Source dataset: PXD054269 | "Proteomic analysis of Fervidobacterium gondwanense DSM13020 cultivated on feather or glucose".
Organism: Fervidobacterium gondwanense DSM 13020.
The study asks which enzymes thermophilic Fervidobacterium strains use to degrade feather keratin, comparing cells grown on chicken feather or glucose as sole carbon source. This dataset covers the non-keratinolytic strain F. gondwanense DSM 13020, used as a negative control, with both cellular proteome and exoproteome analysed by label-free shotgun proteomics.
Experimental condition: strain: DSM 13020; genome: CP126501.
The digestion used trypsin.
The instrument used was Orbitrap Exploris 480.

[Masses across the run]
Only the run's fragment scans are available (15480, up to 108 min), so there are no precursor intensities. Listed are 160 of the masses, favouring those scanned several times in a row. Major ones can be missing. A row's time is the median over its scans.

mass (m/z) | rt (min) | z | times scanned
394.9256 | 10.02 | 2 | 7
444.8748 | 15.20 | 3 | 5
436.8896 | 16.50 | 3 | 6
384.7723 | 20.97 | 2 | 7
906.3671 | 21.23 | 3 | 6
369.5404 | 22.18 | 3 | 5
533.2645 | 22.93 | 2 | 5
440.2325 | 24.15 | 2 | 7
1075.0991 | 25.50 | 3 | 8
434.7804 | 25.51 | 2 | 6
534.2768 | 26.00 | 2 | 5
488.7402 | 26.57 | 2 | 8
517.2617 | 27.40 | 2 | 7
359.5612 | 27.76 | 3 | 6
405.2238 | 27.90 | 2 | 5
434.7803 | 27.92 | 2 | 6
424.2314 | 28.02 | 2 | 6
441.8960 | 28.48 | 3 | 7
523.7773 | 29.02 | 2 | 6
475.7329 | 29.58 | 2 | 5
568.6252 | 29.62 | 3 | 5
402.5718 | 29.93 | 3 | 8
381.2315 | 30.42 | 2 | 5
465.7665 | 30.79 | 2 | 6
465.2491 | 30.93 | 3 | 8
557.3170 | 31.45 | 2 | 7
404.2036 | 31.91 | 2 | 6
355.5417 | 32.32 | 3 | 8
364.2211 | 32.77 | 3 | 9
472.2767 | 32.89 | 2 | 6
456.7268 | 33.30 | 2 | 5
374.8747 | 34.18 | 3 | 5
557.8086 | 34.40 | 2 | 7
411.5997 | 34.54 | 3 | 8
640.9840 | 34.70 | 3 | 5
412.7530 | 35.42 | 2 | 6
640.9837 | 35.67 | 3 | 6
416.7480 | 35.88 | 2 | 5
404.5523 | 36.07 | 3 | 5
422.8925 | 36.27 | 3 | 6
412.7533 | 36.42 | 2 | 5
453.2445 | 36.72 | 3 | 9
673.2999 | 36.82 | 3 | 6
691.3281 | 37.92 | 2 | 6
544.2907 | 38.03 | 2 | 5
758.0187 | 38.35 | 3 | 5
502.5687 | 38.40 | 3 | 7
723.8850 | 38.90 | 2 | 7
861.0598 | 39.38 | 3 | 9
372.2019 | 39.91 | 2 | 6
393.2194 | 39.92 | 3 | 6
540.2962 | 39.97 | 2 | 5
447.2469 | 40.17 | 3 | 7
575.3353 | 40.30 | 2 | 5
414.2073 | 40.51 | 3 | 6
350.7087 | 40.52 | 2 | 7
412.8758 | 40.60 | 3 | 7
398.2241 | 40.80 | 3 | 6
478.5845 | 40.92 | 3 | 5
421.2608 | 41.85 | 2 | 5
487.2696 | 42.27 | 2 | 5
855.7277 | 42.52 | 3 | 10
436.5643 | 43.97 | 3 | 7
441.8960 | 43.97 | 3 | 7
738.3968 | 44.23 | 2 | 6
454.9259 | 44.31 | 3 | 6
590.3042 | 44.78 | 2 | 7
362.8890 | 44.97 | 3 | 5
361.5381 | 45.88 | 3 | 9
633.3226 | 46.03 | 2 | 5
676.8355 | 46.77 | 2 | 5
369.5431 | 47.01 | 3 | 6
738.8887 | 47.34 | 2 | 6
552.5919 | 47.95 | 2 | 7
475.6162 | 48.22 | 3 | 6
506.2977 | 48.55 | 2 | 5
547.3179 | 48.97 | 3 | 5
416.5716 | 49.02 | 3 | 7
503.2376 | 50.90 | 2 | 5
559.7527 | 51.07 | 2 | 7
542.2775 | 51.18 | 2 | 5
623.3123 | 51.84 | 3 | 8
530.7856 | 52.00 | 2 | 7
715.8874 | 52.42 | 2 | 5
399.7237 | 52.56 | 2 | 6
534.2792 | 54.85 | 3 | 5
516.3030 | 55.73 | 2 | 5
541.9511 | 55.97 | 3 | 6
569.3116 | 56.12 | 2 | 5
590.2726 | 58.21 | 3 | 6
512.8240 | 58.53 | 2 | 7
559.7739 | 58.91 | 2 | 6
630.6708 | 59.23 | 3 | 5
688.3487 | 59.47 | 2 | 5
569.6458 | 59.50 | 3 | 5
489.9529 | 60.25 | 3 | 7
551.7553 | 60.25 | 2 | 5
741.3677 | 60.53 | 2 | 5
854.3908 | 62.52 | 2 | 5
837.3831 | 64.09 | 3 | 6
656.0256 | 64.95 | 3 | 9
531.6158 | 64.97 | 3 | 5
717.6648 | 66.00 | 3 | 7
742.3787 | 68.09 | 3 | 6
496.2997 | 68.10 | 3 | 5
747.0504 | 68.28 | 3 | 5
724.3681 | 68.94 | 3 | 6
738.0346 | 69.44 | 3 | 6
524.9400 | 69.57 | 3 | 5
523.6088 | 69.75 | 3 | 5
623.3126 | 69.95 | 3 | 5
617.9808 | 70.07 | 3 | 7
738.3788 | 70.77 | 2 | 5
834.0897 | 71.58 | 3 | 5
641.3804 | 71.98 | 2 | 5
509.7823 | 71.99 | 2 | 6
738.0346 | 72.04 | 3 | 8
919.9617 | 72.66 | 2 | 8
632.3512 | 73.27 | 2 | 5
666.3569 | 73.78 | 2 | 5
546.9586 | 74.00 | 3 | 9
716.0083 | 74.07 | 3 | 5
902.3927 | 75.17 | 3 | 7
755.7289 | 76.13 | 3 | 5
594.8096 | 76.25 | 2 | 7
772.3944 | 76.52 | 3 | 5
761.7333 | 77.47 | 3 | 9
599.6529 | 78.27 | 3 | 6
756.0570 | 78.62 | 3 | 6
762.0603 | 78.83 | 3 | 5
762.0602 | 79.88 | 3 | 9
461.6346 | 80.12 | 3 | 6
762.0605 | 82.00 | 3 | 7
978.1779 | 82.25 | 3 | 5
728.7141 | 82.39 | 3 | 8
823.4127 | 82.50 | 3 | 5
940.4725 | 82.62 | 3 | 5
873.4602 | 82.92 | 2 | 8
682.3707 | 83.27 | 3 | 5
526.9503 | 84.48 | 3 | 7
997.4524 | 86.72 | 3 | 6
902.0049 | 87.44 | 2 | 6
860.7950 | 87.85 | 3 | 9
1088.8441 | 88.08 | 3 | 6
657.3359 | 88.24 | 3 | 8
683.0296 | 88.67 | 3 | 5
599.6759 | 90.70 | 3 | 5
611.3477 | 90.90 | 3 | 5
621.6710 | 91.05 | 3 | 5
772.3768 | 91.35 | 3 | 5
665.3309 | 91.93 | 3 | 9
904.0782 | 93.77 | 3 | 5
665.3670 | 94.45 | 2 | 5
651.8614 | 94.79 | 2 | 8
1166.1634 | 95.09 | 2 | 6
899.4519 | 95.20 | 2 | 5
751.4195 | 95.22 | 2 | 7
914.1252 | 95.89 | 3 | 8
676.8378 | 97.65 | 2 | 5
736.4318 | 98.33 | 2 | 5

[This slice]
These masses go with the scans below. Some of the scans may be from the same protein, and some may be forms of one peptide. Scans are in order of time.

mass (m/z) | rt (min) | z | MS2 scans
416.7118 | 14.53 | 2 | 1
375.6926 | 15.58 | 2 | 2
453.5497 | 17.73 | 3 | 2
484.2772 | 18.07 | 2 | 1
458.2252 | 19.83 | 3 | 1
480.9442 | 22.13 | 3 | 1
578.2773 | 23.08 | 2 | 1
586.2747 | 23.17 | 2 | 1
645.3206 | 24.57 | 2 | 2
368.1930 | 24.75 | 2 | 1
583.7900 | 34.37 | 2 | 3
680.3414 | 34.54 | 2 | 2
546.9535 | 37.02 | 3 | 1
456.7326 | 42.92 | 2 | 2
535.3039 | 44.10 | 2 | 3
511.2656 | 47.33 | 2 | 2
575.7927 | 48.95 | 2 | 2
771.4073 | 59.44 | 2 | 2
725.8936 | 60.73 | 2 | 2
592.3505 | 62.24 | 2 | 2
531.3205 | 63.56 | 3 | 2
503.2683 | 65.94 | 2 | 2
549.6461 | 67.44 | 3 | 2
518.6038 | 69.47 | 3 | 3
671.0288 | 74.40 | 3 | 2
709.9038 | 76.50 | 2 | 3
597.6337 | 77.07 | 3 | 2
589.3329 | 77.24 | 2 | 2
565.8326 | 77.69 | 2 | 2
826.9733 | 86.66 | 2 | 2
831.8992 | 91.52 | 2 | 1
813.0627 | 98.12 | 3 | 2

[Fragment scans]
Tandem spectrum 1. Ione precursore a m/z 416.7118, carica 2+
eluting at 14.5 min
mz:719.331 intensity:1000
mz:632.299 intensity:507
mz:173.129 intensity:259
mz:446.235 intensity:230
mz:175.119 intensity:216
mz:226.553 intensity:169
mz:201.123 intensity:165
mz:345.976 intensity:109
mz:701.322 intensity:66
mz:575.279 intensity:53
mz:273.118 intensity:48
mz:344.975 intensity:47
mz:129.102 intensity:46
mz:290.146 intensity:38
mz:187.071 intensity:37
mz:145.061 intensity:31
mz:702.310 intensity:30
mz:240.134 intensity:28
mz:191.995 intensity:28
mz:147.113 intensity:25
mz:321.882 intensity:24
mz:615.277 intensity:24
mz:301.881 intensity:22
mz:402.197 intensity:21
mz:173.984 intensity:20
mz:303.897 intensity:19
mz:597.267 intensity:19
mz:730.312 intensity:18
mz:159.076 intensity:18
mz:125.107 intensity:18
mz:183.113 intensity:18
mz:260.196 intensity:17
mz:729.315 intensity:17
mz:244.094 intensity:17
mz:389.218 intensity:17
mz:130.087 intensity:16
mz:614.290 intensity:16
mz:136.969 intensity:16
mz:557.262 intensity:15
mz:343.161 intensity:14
Interpreted peaks: 175.119 = y1 +R | 290.146 = y2 +D | 389.218 = y3 +V | 446.235 = y4 +G | 575.279 = y5 +E | 632.299 = y6 +G | 719.331 = y7 +S | 201.123 = b2 +IS | 273.118 = y2-NH3 | 557.262 = y5-H2O | 614.290 = y6-H2O | 615.277 = y6-NH3 | 701.322 = y7-H2O | 702.310 = y7-NH3 | 183.113 = b2-H2O | 240.134 = b3-H2O | 173.129 = a2 | 145.061 = int. SG | 159.076 = int. GE-CO | 187.071 = int. GE | 244.094 = int. GEG | 343.161 = int. GEGV
Sequence: ISGEGVDR (99%)
Source protein: Beta-glucosidase (SAMN02745226_00449, A0A1M7S474)

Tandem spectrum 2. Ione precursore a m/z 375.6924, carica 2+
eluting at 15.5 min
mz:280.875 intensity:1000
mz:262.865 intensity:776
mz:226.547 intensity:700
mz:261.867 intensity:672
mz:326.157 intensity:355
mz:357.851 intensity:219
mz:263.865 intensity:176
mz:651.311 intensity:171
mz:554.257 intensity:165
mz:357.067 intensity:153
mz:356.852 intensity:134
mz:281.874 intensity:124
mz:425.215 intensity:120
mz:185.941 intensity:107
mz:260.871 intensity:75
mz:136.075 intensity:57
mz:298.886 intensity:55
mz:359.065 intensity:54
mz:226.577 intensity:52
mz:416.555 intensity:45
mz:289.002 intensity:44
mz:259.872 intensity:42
Interpreted peaks: none made
Sequence: no confident match

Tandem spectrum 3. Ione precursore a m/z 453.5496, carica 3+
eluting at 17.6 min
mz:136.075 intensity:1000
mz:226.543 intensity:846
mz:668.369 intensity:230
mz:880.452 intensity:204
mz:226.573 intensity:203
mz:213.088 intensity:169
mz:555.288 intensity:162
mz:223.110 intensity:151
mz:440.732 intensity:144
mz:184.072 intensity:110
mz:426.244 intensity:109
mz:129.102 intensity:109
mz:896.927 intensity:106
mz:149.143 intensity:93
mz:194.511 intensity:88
Interpreted peaks: 426.244 = y4 | 555.288 = y5 +E | 668.369 = y6 +L | 880.452 = y8 +PD | 440.732 = y8(2+) | 129.102 = y1-H2O | 223.110 = a2 | 213.088 = int. PD | 136.075 = immonium Y
Sequence: YSNNPDLEAHAK (90%)
Source protein: Beta-glucosidase (SAMN02745226_00449, A0A1M7S474)

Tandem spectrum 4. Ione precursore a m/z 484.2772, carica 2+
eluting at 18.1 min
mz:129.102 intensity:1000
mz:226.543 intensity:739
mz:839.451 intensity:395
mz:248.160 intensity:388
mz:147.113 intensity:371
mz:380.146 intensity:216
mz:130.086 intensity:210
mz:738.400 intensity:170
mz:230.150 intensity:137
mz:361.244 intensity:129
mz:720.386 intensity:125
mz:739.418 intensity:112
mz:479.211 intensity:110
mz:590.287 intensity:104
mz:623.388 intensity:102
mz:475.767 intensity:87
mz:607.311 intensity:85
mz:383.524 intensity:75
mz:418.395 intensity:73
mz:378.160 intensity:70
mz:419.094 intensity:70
Interpreted peaks: 147.113 = y1 +K | 248.160 = y2 +T | 361.244 = y3 +I | 738.400 = y6 +DYV | 839.451 = y7 +T | 230.150 = b2 +KT | 607.311 = b5 +DYV | 720.386 = b6 +I | 129.102 = y1-H2O | 130.086 = y1-NH3 | 590.287 = b5-NH3 | 475.767 = p-NH3(2+) | 380.146 = int. TDY | 479.211 = int. TDYV
Sequence: KTDYVITK (99%)
Source protein: Beta-glucosidase (SAMN02745226_00449, A0A1M7S474)

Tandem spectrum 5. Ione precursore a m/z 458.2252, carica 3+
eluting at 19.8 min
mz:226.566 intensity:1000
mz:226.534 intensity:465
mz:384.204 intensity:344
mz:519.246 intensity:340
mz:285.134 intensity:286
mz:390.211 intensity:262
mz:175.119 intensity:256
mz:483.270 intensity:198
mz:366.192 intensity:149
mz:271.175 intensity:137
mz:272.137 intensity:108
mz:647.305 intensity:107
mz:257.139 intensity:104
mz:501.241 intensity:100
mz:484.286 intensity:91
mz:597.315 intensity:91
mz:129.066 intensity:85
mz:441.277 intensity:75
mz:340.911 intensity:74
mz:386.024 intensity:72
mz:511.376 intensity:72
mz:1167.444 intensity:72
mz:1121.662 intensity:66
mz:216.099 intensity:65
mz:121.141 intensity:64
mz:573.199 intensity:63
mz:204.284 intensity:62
Interpreted peaks: 175.119 = y1 +R | 390.211 = y3 +TN | 519.246 = y4 +E | 647.305 = y5 +Q | 285.134 = b2 +HF | 384.204 = b3 +V | 483.270 = b4 +V | 597.315 = b5 +N | 272.137 = y2-NH3 | 501.241 = y4-H2O | 366.192 = b3-H2O | 257.139 = a2 | 216.099 = int. TN
Sequence: HFVVNEQETNR (99%)
Source protein: Beta-glucosidase (SAMN02745226_00449, A0A1M7S474)

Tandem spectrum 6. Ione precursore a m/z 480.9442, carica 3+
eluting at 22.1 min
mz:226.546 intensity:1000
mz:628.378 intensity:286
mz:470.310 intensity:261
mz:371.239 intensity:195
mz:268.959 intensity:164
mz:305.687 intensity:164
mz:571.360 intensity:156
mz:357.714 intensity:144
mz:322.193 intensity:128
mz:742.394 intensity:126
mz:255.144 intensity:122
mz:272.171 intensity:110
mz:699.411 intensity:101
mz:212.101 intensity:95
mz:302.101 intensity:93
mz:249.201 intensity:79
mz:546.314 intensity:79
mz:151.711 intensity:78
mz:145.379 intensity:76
Interpreted peaks: 272.171 = y2 +PR | 371.239 = y3 +V | 470.310 = y4 +V | 571.360 = y5 +T | 628.378 = y6 +G | 699.411 = y7 +A | 255.144 = y2-NH3 | 305.687 = y6-H2O(2+) | 302.101 = int. DGE
Sequence: KKDGELAAGTVVPR (90%)
Source protein: D-ornithine 4,5-aminomutase E subunit (SAMN02745226_00309, A0A1M7RXY4)

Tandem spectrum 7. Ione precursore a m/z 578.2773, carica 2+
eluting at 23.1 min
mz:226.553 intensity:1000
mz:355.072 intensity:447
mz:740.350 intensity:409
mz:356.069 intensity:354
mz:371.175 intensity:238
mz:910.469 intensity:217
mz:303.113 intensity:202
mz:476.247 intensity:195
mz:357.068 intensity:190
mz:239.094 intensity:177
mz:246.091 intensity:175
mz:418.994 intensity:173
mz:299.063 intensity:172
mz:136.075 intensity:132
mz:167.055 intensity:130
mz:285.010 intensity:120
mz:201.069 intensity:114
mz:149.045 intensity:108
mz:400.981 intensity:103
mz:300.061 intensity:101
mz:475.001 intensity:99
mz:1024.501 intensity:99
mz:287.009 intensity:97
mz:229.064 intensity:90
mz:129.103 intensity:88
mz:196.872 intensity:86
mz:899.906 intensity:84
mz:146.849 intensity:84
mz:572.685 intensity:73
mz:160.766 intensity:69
Interpreted peaks: 476.247 = y4 | 740.350 = y6 +YT | 910.469 = y8 +GL | 1024.501 = y9 +N | 246.091 = b2 +MN | 303.113 = b3 +G | 129.103 = y1-H2O | 229.064 = b2-NH3 | 136.075 = immonium Y
Sequence: MNGLYTSQNK (99%)
Source protein: Beta-glucosidase (SAMN02745226_00449, A0A1M7S474)

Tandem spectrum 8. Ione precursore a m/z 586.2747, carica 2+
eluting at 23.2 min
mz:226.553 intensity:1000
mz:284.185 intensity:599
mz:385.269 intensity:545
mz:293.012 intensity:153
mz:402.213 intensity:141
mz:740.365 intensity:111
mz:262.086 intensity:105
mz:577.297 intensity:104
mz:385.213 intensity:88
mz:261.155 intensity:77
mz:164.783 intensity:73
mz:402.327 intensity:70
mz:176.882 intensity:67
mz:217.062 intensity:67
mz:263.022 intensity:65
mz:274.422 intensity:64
Interpreted peaks: 261.155 = y2 +NK | 577.297 = y5 +TSQ | 740.365 = y6 +Y | 262.086 = b2 +M(ox)N
Sequence: M(ox)NGLYTSQNK (90%)
Source protein: Beta-glucosidase (SAMN02745226_00449, A0A1M7S474)

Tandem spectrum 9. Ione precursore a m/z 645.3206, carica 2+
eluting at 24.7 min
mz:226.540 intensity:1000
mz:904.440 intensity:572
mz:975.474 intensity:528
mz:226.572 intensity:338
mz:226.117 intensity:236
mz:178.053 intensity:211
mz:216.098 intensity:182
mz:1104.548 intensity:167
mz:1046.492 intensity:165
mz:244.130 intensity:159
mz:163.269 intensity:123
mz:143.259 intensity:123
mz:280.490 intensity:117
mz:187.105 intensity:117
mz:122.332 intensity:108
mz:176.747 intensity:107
Interpreted peaks: 904.440 = y8 | 975.474 = y9 +A | 1046.492 = y10 +A | 187.105 = b2 +VS | 244.130 = b3 +G | 226.117 = b3-H2O | 216.098 = int. SGA
Sequence: VSGAAGETAEIER (90%)
Source protein: Beta-glucosidase (SAMN02745226_00449, A0A1M7S474)

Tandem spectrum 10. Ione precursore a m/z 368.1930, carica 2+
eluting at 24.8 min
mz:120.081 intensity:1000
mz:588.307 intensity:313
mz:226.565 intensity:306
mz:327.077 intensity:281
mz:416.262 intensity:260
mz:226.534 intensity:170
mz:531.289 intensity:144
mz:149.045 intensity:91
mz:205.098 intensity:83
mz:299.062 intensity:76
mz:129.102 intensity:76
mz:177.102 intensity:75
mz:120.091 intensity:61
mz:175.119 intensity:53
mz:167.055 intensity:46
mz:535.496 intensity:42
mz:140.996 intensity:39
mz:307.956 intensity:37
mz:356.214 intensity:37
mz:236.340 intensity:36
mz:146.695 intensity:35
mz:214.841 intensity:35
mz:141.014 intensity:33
Interpreted peaks: 175.119 = y1 +R | 416.262 = y4 +GIA | 531.289 = y5 +D | 588.307 = y6 +G | 205.098 = b2 +FG | 177.102 = a2 | 120.081 = immonium F
Sequence: FGDGIAR (95%)
Source protein: D-ornithine 4,5-aminomutase E subunit (SAMN02745226_00309, A0A1M7RXY4)

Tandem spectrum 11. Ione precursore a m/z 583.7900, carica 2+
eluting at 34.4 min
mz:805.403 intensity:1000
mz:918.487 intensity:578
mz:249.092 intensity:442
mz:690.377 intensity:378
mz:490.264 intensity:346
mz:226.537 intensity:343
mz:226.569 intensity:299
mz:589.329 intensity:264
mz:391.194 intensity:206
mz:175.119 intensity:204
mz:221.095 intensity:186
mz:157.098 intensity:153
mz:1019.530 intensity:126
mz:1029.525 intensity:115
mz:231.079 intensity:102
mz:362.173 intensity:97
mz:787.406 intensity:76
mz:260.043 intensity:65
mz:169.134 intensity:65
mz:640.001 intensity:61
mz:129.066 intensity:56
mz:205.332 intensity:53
Interpreted peaks: 175.119 = y1 +R | 391.194 = y3 +SE | 490.264 = y4 +V | 589.329 = y5 +V | 690.377 = y6 +T | 805.403 = y7 +D | 918.487 = y8 +I | 1019.530 = y9 +T | 249.092 = b2 +M(ox)T | 362.173 = b3 +I | 787.406 = y7-H2O | 231.079 = b2-H2O | 221.095 = a2
Sequence: M(ox)TIDTVVSER (99%)
Source protein: Beta-glucosidase (SAMN02745226_00449, A0A1M7S474)

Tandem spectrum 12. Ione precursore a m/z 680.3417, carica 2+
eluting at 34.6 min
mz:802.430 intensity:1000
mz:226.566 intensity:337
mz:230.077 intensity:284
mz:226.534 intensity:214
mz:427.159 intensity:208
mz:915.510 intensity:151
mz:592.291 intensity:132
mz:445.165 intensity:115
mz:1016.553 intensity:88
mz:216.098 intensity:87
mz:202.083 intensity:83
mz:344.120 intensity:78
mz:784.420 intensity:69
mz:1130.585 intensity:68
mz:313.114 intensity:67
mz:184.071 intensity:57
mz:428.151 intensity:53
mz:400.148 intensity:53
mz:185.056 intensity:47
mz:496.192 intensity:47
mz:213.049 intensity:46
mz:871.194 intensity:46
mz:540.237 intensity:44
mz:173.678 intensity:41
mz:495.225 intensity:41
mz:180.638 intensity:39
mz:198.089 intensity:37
Interpreted peaks: 592.291 = y5 | 802.430 = y7 +PI | 915.510 = y8 +L | 1016.553 = y9 +T | 1130.585 = y10 +N | 230.077 = b2 +ND | 344.120 = b3 +N | 445.165 = b4 +T | 784.420 = y7-H2O | 213.049 = b2-NH3 | 427.159 = b4-H2O | 540.237 = b5-H2O | 202.083 = a2 | 216.098 = int. NT
Sequence: NDNTLPINETTK (90%)
Source protein: Beta-glucosidase (SAMN02745226_00449, A0A1M7S474)

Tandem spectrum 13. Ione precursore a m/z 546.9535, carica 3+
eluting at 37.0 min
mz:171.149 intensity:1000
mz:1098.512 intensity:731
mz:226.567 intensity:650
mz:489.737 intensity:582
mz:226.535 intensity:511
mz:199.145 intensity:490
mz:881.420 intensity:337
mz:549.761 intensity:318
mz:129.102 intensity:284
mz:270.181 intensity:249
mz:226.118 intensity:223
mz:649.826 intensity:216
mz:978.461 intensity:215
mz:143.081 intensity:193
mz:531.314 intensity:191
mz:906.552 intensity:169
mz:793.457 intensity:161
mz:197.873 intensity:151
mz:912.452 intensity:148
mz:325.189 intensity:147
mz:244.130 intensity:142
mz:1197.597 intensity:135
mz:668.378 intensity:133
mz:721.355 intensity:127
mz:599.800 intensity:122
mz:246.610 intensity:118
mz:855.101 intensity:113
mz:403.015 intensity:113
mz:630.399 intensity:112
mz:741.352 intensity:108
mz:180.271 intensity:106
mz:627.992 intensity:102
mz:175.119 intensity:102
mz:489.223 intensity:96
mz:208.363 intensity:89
Interpreted peaks: 175.119 = y1 +R | 531.314 = y5 | 668.378 = y6 +H | 912.452 = y8 +DE | 1098.512 = y10 +GE | 549.761 = y10(2+) | 1197.597 = y11 +V | 649.826 = y12(2+) +T | 199.145 = b2 +VV | 270.181 = b3 +A | 171.149 = a2 | 143.081 = int. AA | 226.118 = int. AAT-H2O | 244.130 = int. AAT
Sequence: VVAATVGEDEHSVGLR (99%)
Source protein: D-ornithine 4,5-aminomutase E subunit (SAMN02745226_00309, A0A1M7RXY4)

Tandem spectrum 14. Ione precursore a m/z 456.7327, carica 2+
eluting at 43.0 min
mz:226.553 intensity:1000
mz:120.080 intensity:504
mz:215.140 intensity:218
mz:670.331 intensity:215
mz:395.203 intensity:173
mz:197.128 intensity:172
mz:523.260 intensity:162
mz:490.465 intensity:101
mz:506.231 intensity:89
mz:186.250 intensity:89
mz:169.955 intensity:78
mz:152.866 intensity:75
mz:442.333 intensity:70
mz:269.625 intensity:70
Interpreted peaks: 395.203 = y3 +GYR | 523.260 = y4 +Q | 670.331 = y5 +F | 506.231 = y4-NH3 | 215.140 = a2 | 120.080 = immonium F
Sequence: ELFQGYR (90%)
Source protein: D-ornithine 4,5-aminomutase E subunit (SAMN02745226_00309, A0A1M7RXY4)

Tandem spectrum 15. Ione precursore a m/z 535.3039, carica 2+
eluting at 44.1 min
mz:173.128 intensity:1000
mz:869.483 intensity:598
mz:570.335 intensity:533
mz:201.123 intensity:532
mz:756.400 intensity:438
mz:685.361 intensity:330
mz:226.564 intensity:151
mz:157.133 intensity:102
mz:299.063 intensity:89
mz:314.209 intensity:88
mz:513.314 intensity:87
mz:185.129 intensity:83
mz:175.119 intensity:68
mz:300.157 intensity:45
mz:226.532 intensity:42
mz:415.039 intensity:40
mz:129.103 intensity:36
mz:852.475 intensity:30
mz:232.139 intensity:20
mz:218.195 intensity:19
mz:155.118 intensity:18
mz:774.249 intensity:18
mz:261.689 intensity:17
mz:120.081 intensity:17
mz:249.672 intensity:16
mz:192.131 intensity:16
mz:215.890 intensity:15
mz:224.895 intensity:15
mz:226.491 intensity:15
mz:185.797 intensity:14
Interpreted peaks: 175.119 = y1 +R | 513.314 = y5 | 570.335 = y6 +G | 685.361 = y7 +D | 756.400 = y8 +A | 869.483 = y9 +L | 201.123 = b2 +TV | 314.209 = b3 +L | 173.128 = a2 | 157.133 = int. LA-CO | 185.129 = int. LA | 300.157 = int. LAD
Sequence: TVLADGPAGLR (99%)
Source protein: Beta-glucosidase (SAMN02745226_00449, A0A1M7S474)

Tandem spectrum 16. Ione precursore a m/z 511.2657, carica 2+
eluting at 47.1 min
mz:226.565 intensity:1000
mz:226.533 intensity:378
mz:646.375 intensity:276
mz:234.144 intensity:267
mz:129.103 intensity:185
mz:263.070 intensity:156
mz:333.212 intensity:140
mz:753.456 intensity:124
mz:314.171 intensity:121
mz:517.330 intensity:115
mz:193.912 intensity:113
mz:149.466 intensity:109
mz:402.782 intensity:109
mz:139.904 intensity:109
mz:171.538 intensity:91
Interpreted peaks: 234.144 = y2 +SK | 333.212 = y3 +V | 517.330 = y5 +AL | 646.375 = y6 +E | 263.070 = b2 +M(ox)D | 129.103 = y1-H2O | 314.171 = int. IEA
Sequence: M(ox)DIEALVSK (99%)
Source protein: Beta-glucosidase (SAMN02745226_00449, A0A1M7S474)

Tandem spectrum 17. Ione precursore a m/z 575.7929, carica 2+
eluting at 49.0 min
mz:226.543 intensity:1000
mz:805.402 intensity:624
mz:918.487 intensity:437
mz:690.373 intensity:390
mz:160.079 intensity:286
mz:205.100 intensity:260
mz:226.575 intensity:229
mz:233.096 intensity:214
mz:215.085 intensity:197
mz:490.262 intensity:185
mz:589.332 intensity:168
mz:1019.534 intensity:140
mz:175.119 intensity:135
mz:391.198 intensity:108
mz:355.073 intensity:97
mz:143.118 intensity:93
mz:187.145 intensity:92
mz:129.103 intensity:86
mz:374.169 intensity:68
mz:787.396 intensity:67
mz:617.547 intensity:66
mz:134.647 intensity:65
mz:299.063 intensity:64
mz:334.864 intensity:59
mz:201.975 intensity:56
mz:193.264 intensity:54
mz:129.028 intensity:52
Relative to scan 11, this peptide measures about 15.99 Da lighter. Shared peaks include scan 11's y1, y3, y4, y5, y6, y7, y8 and y9. Shifted by that mass: scan 11's b2 to 233.096.
Interpreted peaks: 175.119 = y1 +R | 391.198 = y3 +SE | 490.262 = y4 +V | 589.332 = y5 +V | 690.373 = y6 +T | 805.402 = y7 +D | 918.487 = y8 +I | 1019.534 = y9 +T | 233.096 = b2 +MT | 374.169 = y3-NH3 | 787.396 = y7-H2O | 215.085 = b2-H2O | 205.100 = a2
Sequence: MTIDTVVSER (99%)
Source protein: Beta-glucosidase (SAMN02745226_00449, A0A1M7S474)

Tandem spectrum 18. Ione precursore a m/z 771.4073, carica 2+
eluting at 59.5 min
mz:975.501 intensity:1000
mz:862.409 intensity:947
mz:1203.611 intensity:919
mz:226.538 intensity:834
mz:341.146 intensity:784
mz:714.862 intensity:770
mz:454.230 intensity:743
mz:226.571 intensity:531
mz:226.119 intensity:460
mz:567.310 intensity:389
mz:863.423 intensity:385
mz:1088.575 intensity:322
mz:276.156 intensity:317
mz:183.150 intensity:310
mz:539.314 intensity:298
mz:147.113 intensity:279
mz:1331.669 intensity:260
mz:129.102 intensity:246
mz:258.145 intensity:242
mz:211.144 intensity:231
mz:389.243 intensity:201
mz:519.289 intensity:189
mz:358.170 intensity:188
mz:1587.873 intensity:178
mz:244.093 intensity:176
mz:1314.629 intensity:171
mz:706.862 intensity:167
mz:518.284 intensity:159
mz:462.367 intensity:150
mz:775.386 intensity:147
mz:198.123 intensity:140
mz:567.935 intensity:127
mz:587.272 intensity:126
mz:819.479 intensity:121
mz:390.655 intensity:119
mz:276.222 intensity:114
Interpreted peaks: 147.113 = y1 +K | 276.156 = y2 +E | 389.243 = y3 +I | 518.284 = y4 +E | 775.386 = y6 +QE | 862.409 = y7 +S | 975.501 = y8 +I | 1088.575 = y9 +I | 1203.611 = y10 +D | 1331.669 = y11 +Q | 714.862 = y12(2+) +P | 211.144 = b2 +LP | 454.230 = b4 +QD | 567.310 = b5 +I | 129.102 = y1-H2O | 258.145 = y2-H2O | 1314.629 = y11-NH3 | 183.150 = a2 | 198.123 = int. PQ-CO | 226.119 = int. PQ | 244.093 = int. QD | 341.146 = int. PQD
Sequence: LPQDIISQEEIEK (99%)
Source protein: Beta-glucosidase (SAMN02745226_00449, A0A1M7S474)

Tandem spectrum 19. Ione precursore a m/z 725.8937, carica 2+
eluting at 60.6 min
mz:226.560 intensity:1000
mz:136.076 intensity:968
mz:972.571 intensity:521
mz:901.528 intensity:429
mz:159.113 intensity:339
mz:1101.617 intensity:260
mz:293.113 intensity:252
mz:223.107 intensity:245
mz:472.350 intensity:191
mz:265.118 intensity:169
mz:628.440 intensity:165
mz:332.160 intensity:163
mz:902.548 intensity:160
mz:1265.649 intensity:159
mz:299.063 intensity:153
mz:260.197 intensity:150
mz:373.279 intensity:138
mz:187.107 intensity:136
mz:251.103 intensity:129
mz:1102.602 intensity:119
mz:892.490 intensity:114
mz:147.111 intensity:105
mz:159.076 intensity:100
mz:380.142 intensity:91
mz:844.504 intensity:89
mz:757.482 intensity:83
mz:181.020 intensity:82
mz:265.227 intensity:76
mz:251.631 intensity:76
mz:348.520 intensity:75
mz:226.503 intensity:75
Interpreted peaks: 147.111 = y1 +K | 260.197 = y2 +L | 373.279 = y3 +L | 472.350 = y4 +V | 628.440 = y6 +GV | 757.482 = y7 +E | 844.504 = y8 +S | 901.528 = y9 +G | 972.571 = y10 +A | 1101.617 = y11 +E | 187.107 = b2 +VS | 332.160 = b3-H2O | 159.113 = a2 | 223.107 = int. SY-CO | 251.103 = int. SY | 265.118 = int. YE-CO | 293.113 = int. YE | 380.142 = int. SYE | 136.076 = immonium Y
Sequence: VSYEAGSEGVVLLK (99%)
Source protein: Beta-glucosidase (SAMN02745226_00449, A0A1M7S474)

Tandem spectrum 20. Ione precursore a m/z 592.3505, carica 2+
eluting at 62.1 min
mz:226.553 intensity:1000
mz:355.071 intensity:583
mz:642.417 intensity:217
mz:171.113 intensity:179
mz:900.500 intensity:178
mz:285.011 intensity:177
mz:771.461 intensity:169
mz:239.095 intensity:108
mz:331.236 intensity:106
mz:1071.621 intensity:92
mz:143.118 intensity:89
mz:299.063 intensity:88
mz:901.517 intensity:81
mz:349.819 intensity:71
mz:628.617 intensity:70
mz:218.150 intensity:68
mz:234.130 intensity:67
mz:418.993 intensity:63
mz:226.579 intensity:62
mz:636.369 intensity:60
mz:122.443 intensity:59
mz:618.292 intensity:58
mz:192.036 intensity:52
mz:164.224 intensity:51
Interpreted peaks: 218.150 = y2 +AK | 331.236 = y3 +I | 642.417 = y6 +PTI | 771.461 = y7 +E | 900.500 = y8 +E | 171.113 = b2 +LG | 143.118 = a2
Sequence: LGLEEPTIIAK (99%)
Source protein: D-ornithine 4,5-aminomutase E subunit (SAMN02745226_00309, A0A1M7RXY4)

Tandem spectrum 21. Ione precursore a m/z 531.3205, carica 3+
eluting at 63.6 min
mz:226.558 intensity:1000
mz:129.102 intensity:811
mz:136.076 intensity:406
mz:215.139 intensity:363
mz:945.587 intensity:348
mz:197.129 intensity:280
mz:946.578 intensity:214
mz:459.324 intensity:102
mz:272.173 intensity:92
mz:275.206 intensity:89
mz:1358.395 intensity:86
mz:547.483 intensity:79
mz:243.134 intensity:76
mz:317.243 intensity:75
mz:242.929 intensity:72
Interpreted peaks: 275.206 = y2 +KK | 459.324 = y4 +AI | 945.587 = y8 | 243.134 = b2 +EI | 129.102 = y1-H2O | 215.139 = a2 | 136.076 = immonium Y
Sequence: EIYLKPFEIAIKK (90%)
Source protein: Beta-glucosidase (SAMN02745226_00449, A0A1M7S474)

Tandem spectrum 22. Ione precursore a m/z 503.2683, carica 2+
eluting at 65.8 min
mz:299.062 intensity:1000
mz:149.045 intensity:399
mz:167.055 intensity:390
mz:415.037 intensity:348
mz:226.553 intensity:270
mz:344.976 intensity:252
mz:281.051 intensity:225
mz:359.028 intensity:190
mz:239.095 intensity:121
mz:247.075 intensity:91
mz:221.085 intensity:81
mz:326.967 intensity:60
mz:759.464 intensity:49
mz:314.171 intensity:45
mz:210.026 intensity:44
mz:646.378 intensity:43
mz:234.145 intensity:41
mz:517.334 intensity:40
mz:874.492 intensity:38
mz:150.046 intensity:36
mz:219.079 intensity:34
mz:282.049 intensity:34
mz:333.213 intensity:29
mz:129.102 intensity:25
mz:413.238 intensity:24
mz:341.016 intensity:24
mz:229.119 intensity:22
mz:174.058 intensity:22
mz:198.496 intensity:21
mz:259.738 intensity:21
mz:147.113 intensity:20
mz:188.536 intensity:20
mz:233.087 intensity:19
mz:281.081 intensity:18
Relative to scan 16, the neutral mass is about 15.99 Da lighter. The peaks in common include scan 16's y2, y3, y5 and y6. Moved by the same mass: scan 16's b2 to 247.075.
Interpreted peaks: 147.113 = y1 +K | 234.145 = y2 +S | 333.213 = y3 +V | 517.334 = y5 +AL | 646.378 = y6 +E | 759.464 = y7 +I | 874.492 = y8 +D | 247.075 = b2 +MD | 129.102 = y1-H2O | 219.079 = a2
Sequence: MDIEALVSK (90%)
Source protein: Beta-glucosidase (SAMN02745226_00449, A0A1M7S474)

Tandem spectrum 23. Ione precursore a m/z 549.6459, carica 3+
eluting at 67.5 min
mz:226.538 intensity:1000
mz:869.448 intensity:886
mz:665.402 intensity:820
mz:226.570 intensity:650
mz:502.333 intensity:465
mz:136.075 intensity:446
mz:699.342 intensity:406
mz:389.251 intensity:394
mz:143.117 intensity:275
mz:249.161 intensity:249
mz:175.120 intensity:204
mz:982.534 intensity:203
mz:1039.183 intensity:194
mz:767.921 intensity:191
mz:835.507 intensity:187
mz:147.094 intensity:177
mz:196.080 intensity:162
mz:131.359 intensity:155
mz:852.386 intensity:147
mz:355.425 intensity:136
Interpreted peaks: 175.120 = y1 +R | 389.251 = y3 +LT | 502.333 = y4 +I | 665.402 = y5 +Y | 835.507 = y7 +GI | 699.342 = b6 | 869.448 = b8 +LG | 982.534 = b9 +I | 136.075 = immonium Y
Sequence: IAERNDLGIYILTR (99%)
Source protein: Beta-glucosidase (SAMN02745226_00449, A0A1M7S474)

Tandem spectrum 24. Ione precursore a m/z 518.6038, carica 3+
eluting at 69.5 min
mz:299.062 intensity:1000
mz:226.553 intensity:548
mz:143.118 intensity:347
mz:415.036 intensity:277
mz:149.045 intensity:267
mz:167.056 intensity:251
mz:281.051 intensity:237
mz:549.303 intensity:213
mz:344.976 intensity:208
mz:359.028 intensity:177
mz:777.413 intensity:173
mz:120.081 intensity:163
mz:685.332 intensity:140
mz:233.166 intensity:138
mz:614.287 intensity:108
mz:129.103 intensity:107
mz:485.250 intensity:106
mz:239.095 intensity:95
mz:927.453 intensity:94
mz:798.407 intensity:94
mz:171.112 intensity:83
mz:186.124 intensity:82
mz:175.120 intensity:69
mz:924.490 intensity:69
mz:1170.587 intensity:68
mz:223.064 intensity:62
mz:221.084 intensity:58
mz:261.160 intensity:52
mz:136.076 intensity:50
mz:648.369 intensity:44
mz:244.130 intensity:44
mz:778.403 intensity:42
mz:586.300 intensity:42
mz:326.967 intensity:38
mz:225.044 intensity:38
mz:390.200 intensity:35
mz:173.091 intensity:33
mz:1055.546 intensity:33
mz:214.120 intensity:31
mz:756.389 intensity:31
Interpreted peaks: 175.120 = y1 +R | 485.250 = y3 +FY | 614.287 = y4 +E | 685.332 = y5 +A | 798.407 = y6 +L | 927.453 = y7 +E | 1055.546 = y8 +K | 1170.587 = y9 +D | 171.112 = b2 +GL | 756.389 = b7 | 143.118 = a2 | 120.081 = immonium F | 136.076 = immonium Y
Sequence: GLNVDKELAEFYR (99%)
Source protein: Beta-glucosidase (SAMN02745226_00449, A0A1M7S474)

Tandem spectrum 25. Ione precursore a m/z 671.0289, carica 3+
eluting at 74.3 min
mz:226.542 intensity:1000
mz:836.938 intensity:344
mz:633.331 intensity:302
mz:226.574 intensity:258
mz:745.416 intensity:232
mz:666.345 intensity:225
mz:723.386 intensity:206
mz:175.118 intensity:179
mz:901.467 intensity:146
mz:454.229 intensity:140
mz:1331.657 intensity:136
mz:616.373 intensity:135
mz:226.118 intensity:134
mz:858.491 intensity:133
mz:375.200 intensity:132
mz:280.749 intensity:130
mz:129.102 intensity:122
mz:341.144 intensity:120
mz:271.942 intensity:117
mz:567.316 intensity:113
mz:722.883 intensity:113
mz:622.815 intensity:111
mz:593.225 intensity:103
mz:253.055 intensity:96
Compared with scan 18, this peptide measures about 469.26 Da heavier. Shared peaks include scan 18's b4 and b5. Moved by the same mass: that scan's y1 to 616.373 (y5 here), y2 to 745.416 (y6 here), y3 to 858.491 (y7 here), y7 to 1331.657 (y11 here).
Interpreted peaks: 175.118 = y1 +R | 375.200 = y3 +AE | 616.373 = y5 +KI | 745.416 = y6 +E | 858.491 = y7 +I | 1331.657 = y11 | 666.345 = y11(2+) | 722.883 = y12(2+) +I | 836.938 = y14(2+) +DI | 633.331 = y16(3+) +PQ | 454.229 = b4 | 567.316 = b5 +I | 341.144 = int. PQD
Sequence: LPQDIISQEEIEKIAER (99%)
Source protein: Beta-glucosidase (SAMN02745226_00449, A0A1M7S474)

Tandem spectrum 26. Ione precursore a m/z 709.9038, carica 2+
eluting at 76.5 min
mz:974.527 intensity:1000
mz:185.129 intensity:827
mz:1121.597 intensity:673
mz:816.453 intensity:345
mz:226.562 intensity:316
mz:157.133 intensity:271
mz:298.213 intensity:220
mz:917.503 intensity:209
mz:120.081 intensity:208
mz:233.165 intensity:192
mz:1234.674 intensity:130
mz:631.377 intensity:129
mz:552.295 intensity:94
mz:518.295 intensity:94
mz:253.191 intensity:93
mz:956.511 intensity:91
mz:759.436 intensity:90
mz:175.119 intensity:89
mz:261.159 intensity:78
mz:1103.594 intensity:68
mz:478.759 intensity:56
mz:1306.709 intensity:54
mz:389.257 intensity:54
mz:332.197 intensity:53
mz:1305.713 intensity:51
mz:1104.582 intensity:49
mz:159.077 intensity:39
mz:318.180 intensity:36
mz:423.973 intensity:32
Interpreted peaks: 175.119 = y1 +R | 518.295 = y4 +ETI | 631.377 = y5 +I | 759.436 = y6 +Q | 816.453 = y7 +G | 917.503 = y8 +T | 974.527 = y9 +G | 1121.597 = y10 +F | 1234.674 = y11 +L | 1305.713 = y12 +A | 185.129 = b2 +IA | 298.213 = b3 +L | 956.511 = y9-H2O | 478.759 = y9-H2O(2+) | 1103.594 = y10-H2O | 552.295 = y10-H2O(2+) | 157.133 = a2 | 159.077 = int. GT | 233.165 = int. LF-CO | 261.159 = int. LF | 318.180 = int. LFG | 332.197 = int. ALF | 120.081 = immonium F | 1306.709 = y12 isotope
Sequence: IALFGTGQIETIR (99%)
Source protein: Beta-glucosidase (SAMN02745226_00449, A0A1M7S474)

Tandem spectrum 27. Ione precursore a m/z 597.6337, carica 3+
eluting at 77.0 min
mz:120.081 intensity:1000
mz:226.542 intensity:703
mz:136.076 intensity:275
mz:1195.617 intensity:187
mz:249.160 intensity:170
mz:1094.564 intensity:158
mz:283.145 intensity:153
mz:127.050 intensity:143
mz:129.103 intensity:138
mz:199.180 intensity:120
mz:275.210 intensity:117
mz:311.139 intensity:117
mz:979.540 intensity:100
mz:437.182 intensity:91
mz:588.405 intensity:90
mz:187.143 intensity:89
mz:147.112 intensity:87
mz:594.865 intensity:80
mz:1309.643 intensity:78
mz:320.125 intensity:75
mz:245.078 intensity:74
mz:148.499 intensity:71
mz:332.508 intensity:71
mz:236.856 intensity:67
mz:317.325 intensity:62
Interpreted peaks: 147.112 = y1 +K | 275.210 = y2 +K | 588.405 = y5 +SII | 979.540 = y8 +DEF | 1094.564 = y9 +D | 1195.617 = y10 +T | 320.125 = b3 +GDF | 129.103 = y1-H2O | 245.078 = int. DE | 283.145 = int. FY-CO | 311.139 = int. FY | 120.081 = immonium F | 136.076 = immonium Y
Sequence: GDFYLTDDEFSIIKK (99%)
Source protein: Beta-glucosidase (SAMN02745226_00449, A0A1M7S474)

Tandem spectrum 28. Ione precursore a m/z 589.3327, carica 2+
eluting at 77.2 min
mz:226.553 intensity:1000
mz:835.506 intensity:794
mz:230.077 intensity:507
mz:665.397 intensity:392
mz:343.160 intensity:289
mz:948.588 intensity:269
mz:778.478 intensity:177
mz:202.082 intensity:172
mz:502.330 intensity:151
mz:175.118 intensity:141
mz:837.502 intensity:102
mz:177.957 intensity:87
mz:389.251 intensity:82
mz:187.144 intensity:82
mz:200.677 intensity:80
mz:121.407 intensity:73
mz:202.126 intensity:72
Against scan 23, this peptide measures about 469.27 Da lighter. Shared peaks include scan 23's y1, y3, y4, y5 and y7. Shifted by that mass: that scan's b6 to 230.077 (b2 here).
Interpreted peaks: 175.118 = y1 +R | 389.251 = y3 +LT | 502.330 = y4 +I | 665.397 = y5 +Y | 778.478 = y6 +I | 835.506 = y7 +G | 948.588 = y8 +L | 230.077 = b2 +ND | 343.160 = b3 +L | 202.082 = a2
Sequence: NDLGIYILTR (99%)
Source protein: Beta-glucosidase (SAMN02745226_00449, A0A1M7S474)

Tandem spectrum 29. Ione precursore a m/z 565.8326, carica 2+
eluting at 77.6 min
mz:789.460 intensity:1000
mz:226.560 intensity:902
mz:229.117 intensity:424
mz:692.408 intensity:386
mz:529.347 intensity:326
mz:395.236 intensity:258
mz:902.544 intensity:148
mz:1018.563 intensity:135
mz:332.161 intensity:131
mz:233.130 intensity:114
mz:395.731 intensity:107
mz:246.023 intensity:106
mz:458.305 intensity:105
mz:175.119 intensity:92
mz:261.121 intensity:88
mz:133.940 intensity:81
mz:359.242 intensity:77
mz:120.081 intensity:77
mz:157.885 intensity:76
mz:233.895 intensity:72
Interpreted peaks: 175.119 = y1 +R | 359.242 = y3 +AL | 458.305 = y4 +V | 529.347 = y5 +A | 692.408 = y6 +Y | 789.460 = y7 +P | 395.236 = y7(2+) | 902.544 = y8 +L | 229.117 = b2 +ID | 233.130 = int. PY-CO | 261.121 = int. PY | 332.161 = int. PYA
Sequence: IDLPYAVALR (99%)
Source protein: D-ornithine 4,5-aminomutase E subunit (SAMN02745226_00309, A0A1M7RXY4)

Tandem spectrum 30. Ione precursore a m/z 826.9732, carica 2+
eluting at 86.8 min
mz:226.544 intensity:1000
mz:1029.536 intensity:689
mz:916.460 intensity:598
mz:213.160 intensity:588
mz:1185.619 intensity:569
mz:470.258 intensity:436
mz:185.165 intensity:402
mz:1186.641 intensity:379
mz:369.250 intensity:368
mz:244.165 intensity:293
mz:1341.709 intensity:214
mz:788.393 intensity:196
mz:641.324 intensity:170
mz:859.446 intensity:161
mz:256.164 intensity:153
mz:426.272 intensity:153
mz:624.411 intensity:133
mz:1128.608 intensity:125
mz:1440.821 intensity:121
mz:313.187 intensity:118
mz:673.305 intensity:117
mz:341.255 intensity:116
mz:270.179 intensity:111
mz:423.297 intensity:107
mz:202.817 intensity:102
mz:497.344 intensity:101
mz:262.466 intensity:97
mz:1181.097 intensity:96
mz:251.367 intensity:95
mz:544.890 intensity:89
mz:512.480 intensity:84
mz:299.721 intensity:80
Interpreted peaks: 244.165 = y2 +PK | 470.258 = y4 +PE | 641.324 = y6 +GN | 788.393 = y7 +F | 859.446 = y8 +A | 916.460 = y9 +G | 1029.536 = y10 +L | 1128.608 = y11 +V | 1185.619 = y12 +G | 1341.709 = y14 +GV | 213.160 = b2 +LV | 369.250 = b4 +VG | 624.411 = b7 +VGV | 185.165 = a2 | 341.255 = a4 | 256.164 = int. VVG | 270.179 = int. GVL | 313.187 = int. VGVG
Sequence: LVVGVGVLGAFGNPEPK (99%)
Source protein: Beta-glucosidase (SAMN02745226_00449, A0A1M7S474)

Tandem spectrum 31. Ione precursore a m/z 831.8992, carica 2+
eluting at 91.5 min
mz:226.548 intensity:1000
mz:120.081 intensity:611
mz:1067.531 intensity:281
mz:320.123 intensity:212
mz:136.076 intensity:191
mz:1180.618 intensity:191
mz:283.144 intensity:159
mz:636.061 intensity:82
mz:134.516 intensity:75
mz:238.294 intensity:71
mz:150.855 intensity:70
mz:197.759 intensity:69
Interpreted peaks: 1067.531 = y9 | 1180.618 = y10 +L | 320.123 = b3 +GDF | 120.081 = immonium F | 136.076 = immonium Y
Sequence: GDFYLTDDEFSIIK (60%) or another sequence or form (40%)
Source protein: Beta-glucosidase (SAMN02745226_00449, A0A1M7S474), if the peptide is right

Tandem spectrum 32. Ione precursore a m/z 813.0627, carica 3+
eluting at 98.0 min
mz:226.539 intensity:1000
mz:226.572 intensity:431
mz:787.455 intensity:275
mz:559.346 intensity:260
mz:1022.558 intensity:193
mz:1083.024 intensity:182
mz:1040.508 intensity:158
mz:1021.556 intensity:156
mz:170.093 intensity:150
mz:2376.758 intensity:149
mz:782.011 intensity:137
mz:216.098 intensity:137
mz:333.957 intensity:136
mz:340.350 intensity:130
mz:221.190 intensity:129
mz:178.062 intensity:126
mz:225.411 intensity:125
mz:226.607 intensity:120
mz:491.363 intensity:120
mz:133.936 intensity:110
Interpreted peaks: 559.346 = y5 | 787.455 = y7 +LD | 1021.556 = y9 +SF | 1083.024 = y19(2+) | 216.098 = b3 +GGT | 1022.558 = y9 isotope
Sequence: GGTGSGETHPQYMISFLDGLLEK (60%) or another sequence or form (40%)
Source protein: Beta-glucosidase (SAMN02745226_00449, A0A1M7S474), if the peptide is right

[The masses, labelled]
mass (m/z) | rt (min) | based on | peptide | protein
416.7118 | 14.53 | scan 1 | ISGEGVDR | Beta-glucosidase (A0A1M7S474)
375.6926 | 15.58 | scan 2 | no label | -
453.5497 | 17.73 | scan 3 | YSNNPDLEAHAK | Beta-glucosidase (A0A1M7S474)
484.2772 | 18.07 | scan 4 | KTDYVITK | Beta-glucosidase (A0A1M7S474)
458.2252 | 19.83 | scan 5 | HFVVNEQETNR | Beta-glucosidase (A0A1M7S474)
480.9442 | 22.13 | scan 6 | KKDGELAAGTVVPR | D-ornithine 4,5-aminomutase E subunit (A0A1M7RXY4)
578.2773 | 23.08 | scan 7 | MNGLYTSQNK | Beta-glucosidase (A0A1M7S474)
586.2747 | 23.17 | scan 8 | M(ox)NGLYTSQNK | Beta-glucosidase (A0A1M7S474)
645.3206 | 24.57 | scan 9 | VSGAAGETAEIER | Beta-glucosidase (A0A1M7S474)
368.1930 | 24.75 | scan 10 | FGDGIAR | D-ornithine 4,5-aminomutase E subunit (A0A1M7RXY4)
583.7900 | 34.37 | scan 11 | M(ox)TIDTVVSER | Beta-glucosidase (A0A1M7S474)
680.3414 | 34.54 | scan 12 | NDNTLPINETTK | Beta-glucosidase (A0A1M7S474)
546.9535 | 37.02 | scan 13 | VVAATVGEDEHSVGLR | D-ornithine 4,5-aminomutase E subunit (A0A1M7RXY4)
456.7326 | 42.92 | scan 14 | ELFQGYR | D-ornithine 4,5-aminomutase E subunit (A0A1M7RXY4)
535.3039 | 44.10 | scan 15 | TVLADGPAGLR | Beta-glucosidase (A0A1M7S474)
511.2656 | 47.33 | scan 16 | M(ox)DIEALVSK | Beta-glucosidase (A0A1M7S474)
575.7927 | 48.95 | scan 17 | MTIDTVVSER | Beta-glucosidase (A0A1M7S474)
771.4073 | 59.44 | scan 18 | LPQDIISQEEIEK | Beta-glucosidase (A0A1M7S474)
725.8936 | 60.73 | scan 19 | VSYEAGSEGVVLLK | Beta-glucosidase (A0A1M7S474)
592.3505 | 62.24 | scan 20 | LGLEEPTIIAK | D-ornithine 4,5-aminomutase E subunit (A0A1M7RXY4)
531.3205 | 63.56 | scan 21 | EIYLKPFEIAIKK | Beta-glucosidase (A0A1M7S474)
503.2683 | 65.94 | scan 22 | MDIEALVSK | Beta-glucosidase (A0A1M7S474)
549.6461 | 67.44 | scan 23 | IAERNDLGIYILTR | Beta-glucosidase (A0A1M7S474)
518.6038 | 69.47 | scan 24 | GLNVDKELAEFYR | Beta-glucosidase (A0A1M7S474)
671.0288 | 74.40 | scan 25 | LPQDIISQEEIEKIAER | Beta-glucosidase (A0A1M7S474)
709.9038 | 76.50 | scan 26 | IALFGTGQIETIR | Beta-glucosidase (A0A1M7S474)
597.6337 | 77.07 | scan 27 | GDFYLTDDEFSIIKK | Beta-glucosidase (A0A1M7S474)
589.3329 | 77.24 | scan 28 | NDLGIYILTR | Beta-glucosidase (A0A1M7S474)
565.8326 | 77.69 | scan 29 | IDLPYAVALR | D-ornithine 4,5-aminomutase E subunit (A0A1M7RXY4)
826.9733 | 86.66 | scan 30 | LVVGVGVLGAFGNPEPK | Beta-glucosidase (A0A1M7S474)
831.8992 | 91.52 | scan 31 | GDFYLTDDEFSIIK (uncertain) | Beta-glucosidase (A0A1M7S474), if the peptide is right
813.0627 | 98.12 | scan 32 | GGTGSGETHPQYMISFLDGLLEK (uncertain) | Beta-glucosidase (A0A1M7S474), if the peptide is right

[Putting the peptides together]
- Scans 1, 3, 4, 5, 7, 8, 9, 11, 12, 15, 16, 17, 18, 19, 21, 22, 23, 24, 25, 26, 27, 28 and 30: 20 peptides of Beta-glucosidase (SAMN02745226_00449, A0A1M7S474). These scans cover residues 1-9, 18-47, 53-63, 163-183, 187-199, 212-221, 314-364, 388-400, 408-415, 426-460 and 465-479 of its 712 residues. Scans 31 and 32 may belong here too.
- Scans 6, 10, 13, 14, 20 and 29: 6 peptides of D-ornithine 4,5-aminomutase E subunit (SAMN02745226_00309, A0A1M7RXY4). These scans cover residues 274-290, 414-434, 537-547 and 598-613 of its 732 residues.